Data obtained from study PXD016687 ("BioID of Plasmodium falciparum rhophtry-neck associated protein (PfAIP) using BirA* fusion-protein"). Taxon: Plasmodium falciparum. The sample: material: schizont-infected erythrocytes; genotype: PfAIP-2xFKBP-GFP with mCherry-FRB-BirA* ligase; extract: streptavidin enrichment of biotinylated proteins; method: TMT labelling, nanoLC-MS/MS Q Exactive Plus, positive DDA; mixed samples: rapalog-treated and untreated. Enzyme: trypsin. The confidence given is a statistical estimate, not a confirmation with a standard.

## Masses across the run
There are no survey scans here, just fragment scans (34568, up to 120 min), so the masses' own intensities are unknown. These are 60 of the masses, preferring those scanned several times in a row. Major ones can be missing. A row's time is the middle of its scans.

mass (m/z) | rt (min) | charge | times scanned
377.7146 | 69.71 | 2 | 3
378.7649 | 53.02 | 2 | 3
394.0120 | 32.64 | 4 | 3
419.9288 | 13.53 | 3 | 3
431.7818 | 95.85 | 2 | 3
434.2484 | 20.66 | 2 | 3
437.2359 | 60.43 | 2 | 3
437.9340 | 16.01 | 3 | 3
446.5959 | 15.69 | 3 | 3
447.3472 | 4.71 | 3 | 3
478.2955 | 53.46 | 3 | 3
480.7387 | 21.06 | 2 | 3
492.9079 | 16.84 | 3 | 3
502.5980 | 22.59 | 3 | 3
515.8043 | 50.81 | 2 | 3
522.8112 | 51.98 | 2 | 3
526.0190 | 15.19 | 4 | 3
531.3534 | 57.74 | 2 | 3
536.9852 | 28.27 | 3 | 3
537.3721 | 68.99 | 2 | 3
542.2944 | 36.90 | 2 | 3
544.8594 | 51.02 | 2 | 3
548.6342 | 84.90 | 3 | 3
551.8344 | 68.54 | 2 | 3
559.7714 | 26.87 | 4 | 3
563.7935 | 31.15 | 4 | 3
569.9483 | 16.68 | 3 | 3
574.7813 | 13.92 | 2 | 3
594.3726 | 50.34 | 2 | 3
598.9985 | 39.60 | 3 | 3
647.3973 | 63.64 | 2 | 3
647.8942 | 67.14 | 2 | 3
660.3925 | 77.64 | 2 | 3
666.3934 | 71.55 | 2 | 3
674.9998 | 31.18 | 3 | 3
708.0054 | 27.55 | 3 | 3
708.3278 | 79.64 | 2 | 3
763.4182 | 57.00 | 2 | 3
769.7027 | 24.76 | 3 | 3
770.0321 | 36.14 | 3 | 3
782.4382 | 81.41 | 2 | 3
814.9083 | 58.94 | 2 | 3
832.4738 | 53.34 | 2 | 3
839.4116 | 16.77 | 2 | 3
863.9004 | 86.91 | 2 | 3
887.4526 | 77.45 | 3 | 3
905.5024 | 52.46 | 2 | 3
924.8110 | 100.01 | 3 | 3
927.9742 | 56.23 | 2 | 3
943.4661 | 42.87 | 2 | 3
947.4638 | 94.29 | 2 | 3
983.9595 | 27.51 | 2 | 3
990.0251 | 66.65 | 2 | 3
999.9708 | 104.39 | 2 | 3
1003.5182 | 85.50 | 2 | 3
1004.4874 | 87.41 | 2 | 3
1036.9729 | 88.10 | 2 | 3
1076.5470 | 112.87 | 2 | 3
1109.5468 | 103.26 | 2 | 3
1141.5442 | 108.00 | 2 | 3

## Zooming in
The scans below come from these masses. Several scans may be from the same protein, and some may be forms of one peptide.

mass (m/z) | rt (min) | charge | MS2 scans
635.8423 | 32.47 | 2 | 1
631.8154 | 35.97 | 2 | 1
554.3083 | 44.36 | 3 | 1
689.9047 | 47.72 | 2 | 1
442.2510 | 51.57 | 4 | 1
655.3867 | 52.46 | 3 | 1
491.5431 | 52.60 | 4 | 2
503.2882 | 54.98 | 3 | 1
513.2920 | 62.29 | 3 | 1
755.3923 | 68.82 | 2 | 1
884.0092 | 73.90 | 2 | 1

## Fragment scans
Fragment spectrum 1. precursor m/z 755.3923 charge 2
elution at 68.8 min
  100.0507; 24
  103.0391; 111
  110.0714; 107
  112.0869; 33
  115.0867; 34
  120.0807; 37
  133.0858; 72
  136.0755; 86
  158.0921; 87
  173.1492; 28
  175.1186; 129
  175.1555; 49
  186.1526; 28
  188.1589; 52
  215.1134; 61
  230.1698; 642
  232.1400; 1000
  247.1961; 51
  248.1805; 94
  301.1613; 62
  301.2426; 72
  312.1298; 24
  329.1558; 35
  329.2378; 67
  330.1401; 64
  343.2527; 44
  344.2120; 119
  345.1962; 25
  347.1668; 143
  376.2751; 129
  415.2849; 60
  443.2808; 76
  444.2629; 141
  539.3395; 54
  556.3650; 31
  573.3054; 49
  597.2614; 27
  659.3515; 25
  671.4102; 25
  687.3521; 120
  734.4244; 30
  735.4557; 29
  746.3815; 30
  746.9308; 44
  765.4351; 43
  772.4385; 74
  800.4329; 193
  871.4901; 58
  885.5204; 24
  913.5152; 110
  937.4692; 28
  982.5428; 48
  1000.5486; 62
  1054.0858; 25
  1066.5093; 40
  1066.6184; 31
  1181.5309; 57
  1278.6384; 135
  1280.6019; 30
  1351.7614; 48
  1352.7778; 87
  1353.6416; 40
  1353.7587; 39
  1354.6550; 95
Fragment matches: imm(R-NH3) 112.0869; imm(Y) 136.0755; y1-NH3 158.0921; y1 175.1186; y2-NH3 215.1134; whole tag 230.1698; y2 232.1400; a1 301.2426; y3-H2O 329.1558; b1 329.2378; y3-NH3 330.1401; y3 347.1668; b2 444.2629; b3 573.3054; y5 597.2614; a4 659.3515; b4 687.3521; p-H2O(2+) 746.3815; a5 772.4385; b5 800.4329; a6 885.5204; b6 913.5152; y8 937.4692; b7-H2O 982.5428; b7 1000.5486; y9 1066.5093; y10 1181.5309; b9 1278.6384
Best candidate: [+229.1629]-VDENLLSYN[+0.9840]GR
Assignment confidence: near certain, 99%
Competing matches: none

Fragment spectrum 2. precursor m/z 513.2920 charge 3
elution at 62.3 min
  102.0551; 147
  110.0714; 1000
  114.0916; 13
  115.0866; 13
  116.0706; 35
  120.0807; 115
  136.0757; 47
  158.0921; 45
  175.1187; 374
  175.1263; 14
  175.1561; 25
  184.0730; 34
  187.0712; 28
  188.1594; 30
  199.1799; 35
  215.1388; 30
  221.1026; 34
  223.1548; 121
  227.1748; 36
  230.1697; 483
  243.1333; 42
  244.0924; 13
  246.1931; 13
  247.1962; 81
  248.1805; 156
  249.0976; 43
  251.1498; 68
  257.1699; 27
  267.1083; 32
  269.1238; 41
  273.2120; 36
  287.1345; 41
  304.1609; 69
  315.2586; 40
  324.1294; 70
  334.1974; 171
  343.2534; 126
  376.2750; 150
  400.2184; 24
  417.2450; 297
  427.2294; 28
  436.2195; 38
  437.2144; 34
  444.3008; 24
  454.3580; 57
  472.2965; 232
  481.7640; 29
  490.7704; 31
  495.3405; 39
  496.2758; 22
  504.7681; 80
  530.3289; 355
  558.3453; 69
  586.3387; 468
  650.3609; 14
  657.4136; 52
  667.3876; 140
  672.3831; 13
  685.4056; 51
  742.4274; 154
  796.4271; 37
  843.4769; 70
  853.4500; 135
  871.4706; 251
Fragment matches: imm(E) 102.0551; imm(H) 110.0714; y1-NH3 158.0921; y1 175.1187; int(GE) 187.0712; int(II-CO) 199.1799; int(IE-CO) 215.1388; int(HI-CO) 223.1548; int(II) 227.1748; whole tag 230.1697; int(IE) 243.1333; int(EN) 244.0924; int(EH-H2O) 249.0976; int(HI) 251.1498; int(EH) 267.1083; y2-NH3 287.1345; y2 304.1609; a1 315.2586; int(GEH) 324.1294; y5(2+) 334.1974; b1 343.2534; y3-NH3 400.2184; y3 417.2450; y7(2+) 427.2294; int(GEHI) 437.2144; a2 444.3008; b2 472.2965; b7(2+) 504.7681; y4 530.3289; a3 558.3453; b3 586.3387; y5-NH3 650.3609; a4 657.4136; y5 667.3876; b4 685.4056; b5 742.4274; y6 796.4271; a6 843.4769; y7 853.4500; b6 871.4706
Best candidate: [+229.1629]-LENVGEHIIER
Assignment confidence: near certain, 99%
Competing matches: none

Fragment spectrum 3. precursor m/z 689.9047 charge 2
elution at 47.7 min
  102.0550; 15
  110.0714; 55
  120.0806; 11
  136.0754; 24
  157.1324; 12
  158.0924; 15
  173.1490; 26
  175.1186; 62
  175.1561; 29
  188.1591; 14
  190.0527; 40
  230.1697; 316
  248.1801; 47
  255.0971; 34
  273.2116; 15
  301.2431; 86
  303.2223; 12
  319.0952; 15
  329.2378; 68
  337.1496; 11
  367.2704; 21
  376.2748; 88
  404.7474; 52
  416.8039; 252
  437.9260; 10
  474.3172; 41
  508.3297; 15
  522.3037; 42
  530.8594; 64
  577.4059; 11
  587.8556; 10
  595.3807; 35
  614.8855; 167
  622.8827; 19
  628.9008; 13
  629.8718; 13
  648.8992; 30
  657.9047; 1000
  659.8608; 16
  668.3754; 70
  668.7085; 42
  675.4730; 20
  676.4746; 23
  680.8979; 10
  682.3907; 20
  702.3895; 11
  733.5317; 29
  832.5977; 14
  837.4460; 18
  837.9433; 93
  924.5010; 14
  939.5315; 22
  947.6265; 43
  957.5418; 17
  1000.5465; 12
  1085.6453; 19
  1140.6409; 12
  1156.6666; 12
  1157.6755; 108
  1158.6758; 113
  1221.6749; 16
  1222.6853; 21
Fragment matches: imm(E) 102.0550; b1 190.0527; whole tag 230.1697; b2-CH4SO 255.0971; b2 319.0952; y1 376.2748; y4(2+) 474.3172; y5(2+) 530.8594; y6(2+) 595.3807; p-CH4SO(2+) 657.9047; p-H2O(2+) 680.8979; y2 733.5317; y3 832.5977; b6-CH4SO 939.5315; y4 947.6265
Best candidate: [+42.0106]-M[+15.9949]EIDVK[+229.1629]K[+229.1629]
Assignment confidence: very likely, 90%
Competing matches: none

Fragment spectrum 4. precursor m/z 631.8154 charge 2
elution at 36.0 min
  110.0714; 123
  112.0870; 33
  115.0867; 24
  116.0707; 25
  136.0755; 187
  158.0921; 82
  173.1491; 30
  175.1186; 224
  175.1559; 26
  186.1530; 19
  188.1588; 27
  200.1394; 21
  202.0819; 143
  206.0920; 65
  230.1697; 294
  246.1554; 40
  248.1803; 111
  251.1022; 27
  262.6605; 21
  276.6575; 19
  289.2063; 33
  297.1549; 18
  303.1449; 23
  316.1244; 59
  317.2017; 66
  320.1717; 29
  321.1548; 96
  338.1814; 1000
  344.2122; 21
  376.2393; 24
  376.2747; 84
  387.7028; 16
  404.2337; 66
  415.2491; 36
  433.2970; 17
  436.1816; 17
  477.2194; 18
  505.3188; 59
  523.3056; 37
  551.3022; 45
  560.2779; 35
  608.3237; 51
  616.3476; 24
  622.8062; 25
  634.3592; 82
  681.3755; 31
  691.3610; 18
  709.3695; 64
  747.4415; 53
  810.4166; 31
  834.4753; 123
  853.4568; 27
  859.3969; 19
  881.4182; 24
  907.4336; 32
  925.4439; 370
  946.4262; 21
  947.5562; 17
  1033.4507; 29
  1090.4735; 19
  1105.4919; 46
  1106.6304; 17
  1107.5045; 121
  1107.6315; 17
Fragment matches: imm(R-NH3) 112.0870; imm(Y) 136.0755; y1-NH3 158.0921; y1 175.1186; whole tag 230.1697; a1 289.2063; b1 317.2017; y2-H2O 320.1717; y2-NH3 321.1548; y2 338.1814; a2 376.2393; b2 404.2337; y3-NH3 436.1816; a3 523.3056; b3 551.3022; b4 608.3237; p-H2O(2+) 622.8062; a5 681.3755; b5-H2O 691.3610; b5 709.3695; b6 810.4166; y7 859.3969; b7-H2O 907.4336; b7 925.4439; y8 946.4262
Best candidate: [+229.1629]-SSFGTTDYR
Assignment confidence: near certain, 99%
Competing matches: none

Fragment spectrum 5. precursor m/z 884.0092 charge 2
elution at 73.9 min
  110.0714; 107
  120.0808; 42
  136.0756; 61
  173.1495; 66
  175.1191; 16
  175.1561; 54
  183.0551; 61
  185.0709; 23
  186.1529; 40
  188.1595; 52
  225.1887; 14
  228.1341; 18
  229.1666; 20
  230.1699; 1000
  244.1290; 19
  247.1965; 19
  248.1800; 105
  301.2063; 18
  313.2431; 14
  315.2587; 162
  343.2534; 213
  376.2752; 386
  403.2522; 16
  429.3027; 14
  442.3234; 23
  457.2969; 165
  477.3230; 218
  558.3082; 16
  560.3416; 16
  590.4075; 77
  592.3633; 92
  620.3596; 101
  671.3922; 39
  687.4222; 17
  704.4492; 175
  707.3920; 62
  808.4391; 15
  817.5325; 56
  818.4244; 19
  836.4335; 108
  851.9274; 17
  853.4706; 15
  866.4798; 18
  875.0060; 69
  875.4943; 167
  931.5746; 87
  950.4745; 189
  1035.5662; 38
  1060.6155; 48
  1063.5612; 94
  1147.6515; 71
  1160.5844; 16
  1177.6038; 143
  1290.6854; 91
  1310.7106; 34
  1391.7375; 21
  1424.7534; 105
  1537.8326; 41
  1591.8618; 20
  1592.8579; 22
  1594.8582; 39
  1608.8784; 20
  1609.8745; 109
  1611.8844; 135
Fragment matches: imm(Y) 136.0756; int(NI) 228.1341; whole tag 230.1699; a1 315.2587; b1 343.2534; y1 376.2752; a2 429.3027; b2 457.2969; y2 477.3230; y3 590.4075; a3 592.3633; b3 620.3596; y4-NH3 687.4222; y4 704.4492; b4 707.3920; a5 808.4391; y5 817.5325; b5-H2O 818.4244; b5 836.4335; p-H2O(2+) 875.0060; p-NH3(2+) 875.4943; y6 931.5746; b6 950.4745; a7 1035.5662; y7 1060.6155; b7 1063.5612; y8 1147.6515; b8-NH3 1160.5844; b8 1177.6038; b9 1290.6854; y9 1310.7106; b10 1391.7375; y10 1424.7534
Best candidate: [+229.1629]-INYSENINITK[+229.1629]
Assignment confidence: near certain, 99%
Competing matches: none

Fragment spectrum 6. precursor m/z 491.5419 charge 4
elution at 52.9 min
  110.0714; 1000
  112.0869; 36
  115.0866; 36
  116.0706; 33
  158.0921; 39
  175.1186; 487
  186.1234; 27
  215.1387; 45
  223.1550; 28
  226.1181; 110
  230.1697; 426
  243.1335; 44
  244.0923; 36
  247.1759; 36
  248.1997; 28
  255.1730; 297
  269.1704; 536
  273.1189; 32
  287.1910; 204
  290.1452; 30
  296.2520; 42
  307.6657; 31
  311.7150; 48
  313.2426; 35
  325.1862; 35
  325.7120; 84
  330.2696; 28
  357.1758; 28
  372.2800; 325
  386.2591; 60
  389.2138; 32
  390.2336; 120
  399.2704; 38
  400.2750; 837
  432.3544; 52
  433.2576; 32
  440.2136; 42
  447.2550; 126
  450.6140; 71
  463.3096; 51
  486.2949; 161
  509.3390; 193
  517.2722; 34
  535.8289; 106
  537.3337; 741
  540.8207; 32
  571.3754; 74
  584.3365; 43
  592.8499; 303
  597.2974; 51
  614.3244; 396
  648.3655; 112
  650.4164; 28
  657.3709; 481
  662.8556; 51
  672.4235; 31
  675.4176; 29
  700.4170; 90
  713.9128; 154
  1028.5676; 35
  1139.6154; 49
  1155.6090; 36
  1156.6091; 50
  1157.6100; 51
Fragment matches: imm(H) 110.0714; imm(R-NH3) 112.0869; y1-NH3 158.0921; y1 175.1186; int(IE-CO) 215.1387; int(PQ) 226.1181; whole tag 230.1697; int(IE) 243.1335; int(EN) 244.0923; b3(2+) 269.1704; y2-NH3 273.1189; b1 287.1910; y2 290.1452; y5(2+) 307.6657; int(PQV) 325.1862; b4(2+) 325.7120; int(IEN) 357.1758; a2 372.2800; y3 389.2138; b5(2+) 390.2336; b2 400.2750; int(PQVD) 440.2136; b6(2+) 447.2550; b8(3+) 450.6140; y6(2+) 486.2949; a3 509.3390; y4 517.2722; y7(2+) 535.8289; b3 537.3337; int(NVK[+229.1629]) 571.3754; y8-NH3(2+) 584.3365; y8(2+) 592.8499; y5-NH3 597.2974; y5 614.3244; y9-H2O(2+) 648.3655; b4 650.4164; y9(2+) 657.3709; b8(2+) 675.4176; int(ENVK[+229.1629]) 700.4170; y10(2+) 713.9128
Best candidate: [+229.1629]-GIHIENVK[+229.1629]PQVDR
Assignment confidence: near certain, 99%
Competing matches: none

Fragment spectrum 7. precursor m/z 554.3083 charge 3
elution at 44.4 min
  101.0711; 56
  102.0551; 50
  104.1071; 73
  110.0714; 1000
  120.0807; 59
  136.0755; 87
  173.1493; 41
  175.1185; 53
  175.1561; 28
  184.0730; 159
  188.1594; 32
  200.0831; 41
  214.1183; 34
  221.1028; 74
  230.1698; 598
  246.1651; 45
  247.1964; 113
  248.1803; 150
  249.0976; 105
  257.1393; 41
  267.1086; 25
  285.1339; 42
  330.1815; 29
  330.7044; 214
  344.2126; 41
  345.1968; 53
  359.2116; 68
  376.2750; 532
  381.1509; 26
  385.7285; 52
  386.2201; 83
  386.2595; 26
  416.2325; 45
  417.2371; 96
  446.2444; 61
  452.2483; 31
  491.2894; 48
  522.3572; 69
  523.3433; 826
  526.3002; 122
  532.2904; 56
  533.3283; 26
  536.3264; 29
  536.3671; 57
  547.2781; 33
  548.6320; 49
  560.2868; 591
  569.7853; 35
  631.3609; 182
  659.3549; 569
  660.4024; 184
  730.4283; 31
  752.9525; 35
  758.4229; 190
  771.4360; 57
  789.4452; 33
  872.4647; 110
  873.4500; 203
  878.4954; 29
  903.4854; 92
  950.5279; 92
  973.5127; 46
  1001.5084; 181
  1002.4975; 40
Fragment matches: imm(E) 102.0551; imm(H) 110.0714; imm(F) 120.0807; int(NV) 214.1183; whole tag 230.1698; int(HF-CO) 257.1393; int(Q[+0.9840]H) 267.1086; int(HF) 285.1339; y3(2+) 330.7044; b1 359.2116; y1 376.2750; int(NQ[+0.9840]H) 381.1509; b2 446.2444; y5(2+) 452.2483; y2 523.3433; a3 532.2904; p-NH3(3+) 548.6320; b3 560.2868; b8(2+) 569.7853; a4 631.3609; b4 659.3549; y3 660.4024; a5 730.4283; b5 758.4229; y4-H2O 771.4360; y4 789.4452; b6 872.4647; y5 903.4854; a7 973.5127; b7 1001.5084
Best candidate: [+229.1629]-ESNVVNQ[+0.9840]HFK[+229.1629]
Assignment confidence: likely, 75%
Competing matches: [+229.1629]-ESNVVN[+0.9840]QHFK[+229.1629] (long shot, 20%)
The fragments leave the site open.

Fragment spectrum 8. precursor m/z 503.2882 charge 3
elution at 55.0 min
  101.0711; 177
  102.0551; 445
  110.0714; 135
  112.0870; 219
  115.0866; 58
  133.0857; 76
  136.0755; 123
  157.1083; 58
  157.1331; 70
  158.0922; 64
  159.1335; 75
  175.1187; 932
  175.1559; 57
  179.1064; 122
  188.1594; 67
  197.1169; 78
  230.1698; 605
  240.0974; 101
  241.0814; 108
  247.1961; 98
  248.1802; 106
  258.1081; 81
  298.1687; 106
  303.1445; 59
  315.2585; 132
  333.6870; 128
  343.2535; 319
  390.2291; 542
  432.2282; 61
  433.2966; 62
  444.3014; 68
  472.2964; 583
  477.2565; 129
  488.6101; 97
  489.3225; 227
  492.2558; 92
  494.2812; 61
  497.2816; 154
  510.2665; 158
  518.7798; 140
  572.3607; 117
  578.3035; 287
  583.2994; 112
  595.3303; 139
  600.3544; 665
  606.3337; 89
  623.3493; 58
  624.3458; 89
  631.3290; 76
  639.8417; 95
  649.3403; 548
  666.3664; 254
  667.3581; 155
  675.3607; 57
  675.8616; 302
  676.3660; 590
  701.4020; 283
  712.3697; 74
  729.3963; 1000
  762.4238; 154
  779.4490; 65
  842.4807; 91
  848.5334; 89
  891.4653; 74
Fragment matches: imm(Q) 101.0711; imm(E) 102.0551; imm(R-NH3) 112.0870; imm(Y) 136.0755; y1-H2O 157.1083; y1-NH3 158.0922; y1 175.1187; whole tag 230.1698; int(EQ-H2O) 240.0974; int(EQ) 258.1081; y4(2+) 298.1687; a1 315.2585; y5(2+) 333.6870; b1 343.2535; y6(2+) 390.2291; a2 444.3014; b2 472.2964; y3-NH3 477.2565; int(ATYR) 492.2558; y3 494.2812; p-H2O(3+) 497.2816; y8-NH3(2+) 510.2665; y8(2+) 518.7798; a3 572.3607; y4-NH3 578.3035; y9(2+) 583.2994; y4 595.3303; b3 600.3544; y5-NH3 649.3403; y5 666.3664; a4 701.4020; b4-NH3 712.3697; b4 729.3963; y6-NH3 762.4238; y6 779.4490; b5 842.4807; y7-NH3 891.4653
Best candidate: [+229.1629]-LEQEIATYRR
Assignment confidence: near certain, 99%
Competing matches: none

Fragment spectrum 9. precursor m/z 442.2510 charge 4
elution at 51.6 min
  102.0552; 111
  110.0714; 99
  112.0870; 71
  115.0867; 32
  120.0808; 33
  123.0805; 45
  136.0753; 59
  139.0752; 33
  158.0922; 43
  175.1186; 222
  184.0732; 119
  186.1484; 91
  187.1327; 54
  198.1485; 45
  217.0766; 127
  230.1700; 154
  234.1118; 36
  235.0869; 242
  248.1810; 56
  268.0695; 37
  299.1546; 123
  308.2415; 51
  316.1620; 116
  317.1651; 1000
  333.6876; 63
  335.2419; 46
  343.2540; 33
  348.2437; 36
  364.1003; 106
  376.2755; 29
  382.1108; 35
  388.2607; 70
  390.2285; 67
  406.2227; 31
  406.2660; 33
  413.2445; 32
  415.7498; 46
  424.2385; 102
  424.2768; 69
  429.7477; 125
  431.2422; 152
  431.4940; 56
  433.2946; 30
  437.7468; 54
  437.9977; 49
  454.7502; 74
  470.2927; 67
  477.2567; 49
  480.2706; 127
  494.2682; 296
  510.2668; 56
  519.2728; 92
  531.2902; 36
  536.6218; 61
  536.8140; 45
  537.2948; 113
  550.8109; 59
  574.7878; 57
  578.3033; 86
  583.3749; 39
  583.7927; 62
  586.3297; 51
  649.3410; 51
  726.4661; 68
Relative to scan 8, the neutral mass is about 258.13 Da heavier. The peaks in common include scan 8's y1, y5(2+) and y6(2+).
Fragment matches: imm(E) 102.0552; imm(R-NH3) 112.0870; imm(Y) 136.0753; y1-NH3 158.0922; y1 175.1186; whole tag 230.1700; y5(2+) 333.6876; y6(2+) 390.2285; b5(2+) 429.7477; p-H2O(4+) 437.7468; p-H2O(4+) iso1 437.9977; y7(2+) 454.7502; b2-NH3 470.2927; y3-NH3 477.2567; b6(2+) 494.2682; y8-H2O(2+) 510.2668; y8(2+) 519.2728; b11(3+) 531.2902; b7(2+) 550.8109; y9-H2O(2+) 574.7878; y4-NH3 578.3033; b3-NH3 583.3749; y9(2+) 583.7927; b8(2+) 586.3297; y5-NH3 649.3410
Best candidate: [+229.1629]-TRLEQ[+0.9840]EIATYRR
Assignment confidence: near certain, 98%
Competing matches: none

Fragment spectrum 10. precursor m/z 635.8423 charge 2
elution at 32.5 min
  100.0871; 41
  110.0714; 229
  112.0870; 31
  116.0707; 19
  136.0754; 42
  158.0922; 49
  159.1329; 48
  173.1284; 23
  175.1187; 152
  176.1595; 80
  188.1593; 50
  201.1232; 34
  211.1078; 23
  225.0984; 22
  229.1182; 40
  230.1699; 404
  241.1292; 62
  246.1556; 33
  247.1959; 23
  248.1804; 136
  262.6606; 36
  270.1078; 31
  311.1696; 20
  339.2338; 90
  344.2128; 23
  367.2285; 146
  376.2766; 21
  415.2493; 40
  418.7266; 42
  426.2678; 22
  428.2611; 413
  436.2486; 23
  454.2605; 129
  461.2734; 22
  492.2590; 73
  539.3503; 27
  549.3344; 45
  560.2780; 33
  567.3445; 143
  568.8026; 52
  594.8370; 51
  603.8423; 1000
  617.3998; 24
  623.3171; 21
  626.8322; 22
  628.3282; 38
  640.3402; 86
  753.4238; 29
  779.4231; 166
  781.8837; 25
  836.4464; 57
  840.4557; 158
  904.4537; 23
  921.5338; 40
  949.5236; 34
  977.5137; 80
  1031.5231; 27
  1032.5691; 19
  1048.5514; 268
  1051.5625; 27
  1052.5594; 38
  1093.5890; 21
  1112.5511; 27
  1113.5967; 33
Fragment matches: imm(H) 110.0714; imm(R-NH3) 112.0870; y1-NH3 158.0922; y1 175.1187; whole tag 230.1699; int(PDG) 270.1078; a1 339.2338; b1 367.2285; b6(2+) 418.7266; a2 426.2678; y4-CH4SO 428.2611; b2-H2O 436.2486; b2 454.2605; y4 492.2590; a3 539.3503; b3-H2O 549.3344; b3 567.3445; p-CH4SO(2+) 603.8423; p-H2O(2+) 626.8322; y6-CH4SO 640.3402; y7-CH4SO 753.4238; b5 779.4231; b6 836.4464; y8-CH4SO 840.4557; y8 904.4537; a7 921.5338; b7 949.5236; b8-CH4SO 1032.5691
Best candidate: [+229.1629]-HSLPDGLM[+15.9949]R
Assignment confidence: near certain, 99%
Competing matches: none

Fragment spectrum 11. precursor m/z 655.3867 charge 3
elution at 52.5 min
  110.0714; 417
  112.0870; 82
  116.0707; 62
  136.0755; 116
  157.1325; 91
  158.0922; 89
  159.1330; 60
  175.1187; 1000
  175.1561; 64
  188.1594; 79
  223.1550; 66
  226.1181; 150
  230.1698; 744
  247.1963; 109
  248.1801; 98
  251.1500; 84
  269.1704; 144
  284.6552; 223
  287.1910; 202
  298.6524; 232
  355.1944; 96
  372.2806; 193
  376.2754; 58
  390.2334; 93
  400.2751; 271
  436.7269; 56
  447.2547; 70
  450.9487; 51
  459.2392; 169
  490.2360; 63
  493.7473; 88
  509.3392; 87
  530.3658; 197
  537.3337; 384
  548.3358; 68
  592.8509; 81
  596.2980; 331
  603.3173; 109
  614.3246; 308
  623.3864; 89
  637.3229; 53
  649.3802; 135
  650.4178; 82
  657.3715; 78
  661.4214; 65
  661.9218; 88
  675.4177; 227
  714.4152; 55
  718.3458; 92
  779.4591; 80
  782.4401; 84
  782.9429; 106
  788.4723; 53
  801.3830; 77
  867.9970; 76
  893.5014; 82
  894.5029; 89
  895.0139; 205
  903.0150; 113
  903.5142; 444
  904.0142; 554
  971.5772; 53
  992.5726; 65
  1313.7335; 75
Fragment matches: imm(H) 110.0714; imm(R-NH3) 112.0870; y1-NH3 158.0922; y1 175.1187; int(IH-CO) 223.1550; int(PQ) 226.1181; whole tag 230.1698; int(IH) 251.1500; b3(2+) 269.1704; b1 287.1910; a2 372.2806; b5(2+) 390.2334; b2 400.2751; b6(2+) 447.2547; a3 509.3392; b3 537.3337; y8(2+) 592.8509; y5 614.3246; p-NH3(3+) 649.3802; b4 650.4178; y9(2+) 657.3715; b8(2+) 675.4177; b5 779.4591; y11(2+) 782.4401; y11(2+) iso1 782.9429; b6 893.5014; b6 iso1 894.5029; b12(2+) 895.0139; y6 971.5772; b7 992.5726; y9 1313.7335
Best candidate: [+229.1629]-GIHIENVK[+229.1629]PQVDR with an M+1 precursor
Assignment confidence: near certain, 99%
Competing matches: none

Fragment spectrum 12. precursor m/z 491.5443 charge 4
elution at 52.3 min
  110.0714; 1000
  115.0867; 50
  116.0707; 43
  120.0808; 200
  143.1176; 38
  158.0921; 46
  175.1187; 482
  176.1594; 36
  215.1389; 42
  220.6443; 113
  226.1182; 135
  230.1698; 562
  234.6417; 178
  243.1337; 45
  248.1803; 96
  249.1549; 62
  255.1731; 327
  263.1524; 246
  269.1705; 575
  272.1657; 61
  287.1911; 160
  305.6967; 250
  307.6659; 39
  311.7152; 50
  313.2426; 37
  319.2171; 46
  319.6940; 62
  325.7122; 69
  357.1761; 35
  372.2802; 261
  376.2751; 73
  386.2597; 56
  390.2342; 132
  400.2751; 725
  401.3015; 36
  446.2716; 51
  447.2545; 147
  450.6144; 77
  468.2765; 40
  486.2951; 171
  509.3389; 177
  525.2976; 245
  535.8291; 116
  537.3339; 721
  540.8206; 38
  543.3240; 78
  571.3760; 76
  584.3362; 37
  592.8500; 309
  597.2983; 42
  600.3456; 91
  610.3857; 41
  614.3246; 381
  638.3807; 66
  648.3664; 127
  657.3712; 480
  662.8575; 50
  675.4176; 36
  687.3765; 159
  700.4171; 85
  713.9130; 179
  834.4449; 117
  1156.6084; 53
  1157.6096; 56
The same precursor as scan 6. Shared peaks include scan 6's y1, y5, y5(2+), y6(2+), y7(2+), y8(2+), y9(2+) and y10(2+).
Fragment matches: imm(H) 110.0714; y1-NH3 158.0921; y1 175.1187; int(IE-CO) 215.1389; int(PQ) 226.1182; whole tag 230.1698; int(IE) 243.1337; b3(2+) 269.1705; b1 287.1911; y5(2+) 307.6659; b4(2+) 325.7122; int(IEN) 357.1761; a2 372.2802; b5(2+) 390.2342; b2 400.2751; b6(2+) 447.2545; b8(3+) 450.6144; y6(2+) 486.2951; a3 509.3389; y7(2+) 535.8291; b3 537.3339; int(NVK[+229.1629]) 571.3760; y8-NH3(2+) 584.3362; y8(2+) 592.8500; y5-NH3 597.2983; y5 614.3246; y9-H2O(2+) 648.3664; y9(2+) 657.3712; b8(2+) 675.4176; int(ENVK[+229.1629]) 700.4171; y10(2+) 713.9130
Best candidate: [+229.1629]-GIHIENVK[+229.1629]PQVDR
Assignment confidence: near certain, 99%
Competing matches: none

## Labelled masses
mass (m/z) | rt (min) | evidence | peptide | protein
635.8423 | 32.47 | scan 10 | [+229.1629]-HSLPDGLM[+15.9949]R | PFE1050w
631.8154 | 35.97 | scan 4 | [+229.1629]-SSFGTTDYR | Uncharacterized protein (C0H4G8)
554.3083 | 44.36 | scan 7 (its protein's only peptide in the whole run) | [+229.1629]-ESNVVNQ[+0.9840]HFK[+229.1629] (site uncertain) | 60S ribosomal protein L28 (Q8IHU0) (rests on one peptide)
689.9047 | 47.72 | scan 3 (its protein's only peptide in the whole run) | [+42.0106]-M[+15.9949]EIDVK[+229.1629]K[+229.1629] | 1-acyl-sn-glycerol-3-phosphate acyltransferase, putative (Q8IL28) (rests on one peptide)
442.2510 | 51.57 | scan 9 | [+229.1629]-TRLEQ[+0.9840]EIATYRR | KRT14 of Homo sapiens (or a close relative), a contaminant
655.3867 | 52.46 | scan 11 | [+229.1629]-GIHIENVK[+229.1629]PQVDR with an M+1 precursor | PFE1050w
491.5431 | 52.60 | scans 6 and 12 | [+229.1629]-GIHIENVK[+229.1629]PQVDR | PFE1050w
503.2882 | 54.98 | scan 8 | [+229.1629]-LEQEIATYRR | KRT14 of Homo sapiens (or a close relative), a contaminant
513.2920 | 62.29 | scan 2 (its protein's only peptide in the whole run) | [+229.1629]-LENVGEHIIER | DNA-directed RNA polymerase III subunit RPC1 (P27625) (rests on one peptide)
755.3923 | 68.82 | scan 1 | [+229.1629]-VDENLLSYN[+0.9840]GR | Uncharacterized protein (Q8IL47)
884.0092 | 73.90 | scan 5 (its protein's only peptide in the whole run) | [+229.1629]-INYSENINITK[+229.1629] | Phosphoinositide phosphatase SAC1 (Q8IDF9) (rests on one peptide)

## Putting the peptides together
- Scans 6, 10, 11 and 12: 2 peptides of Adenosylhomocysteinase (PFE1050w, P50250). These scans cover residues 241-249 and 360-372 of its 479 residues.
- Scans 8 and 9: 2 peptides of Keratin, type I cytoskeletal 14 (KRT14, P02533, Homo sapiens), a common contaminant. These scans cover residues 406-417 of its 472 residues.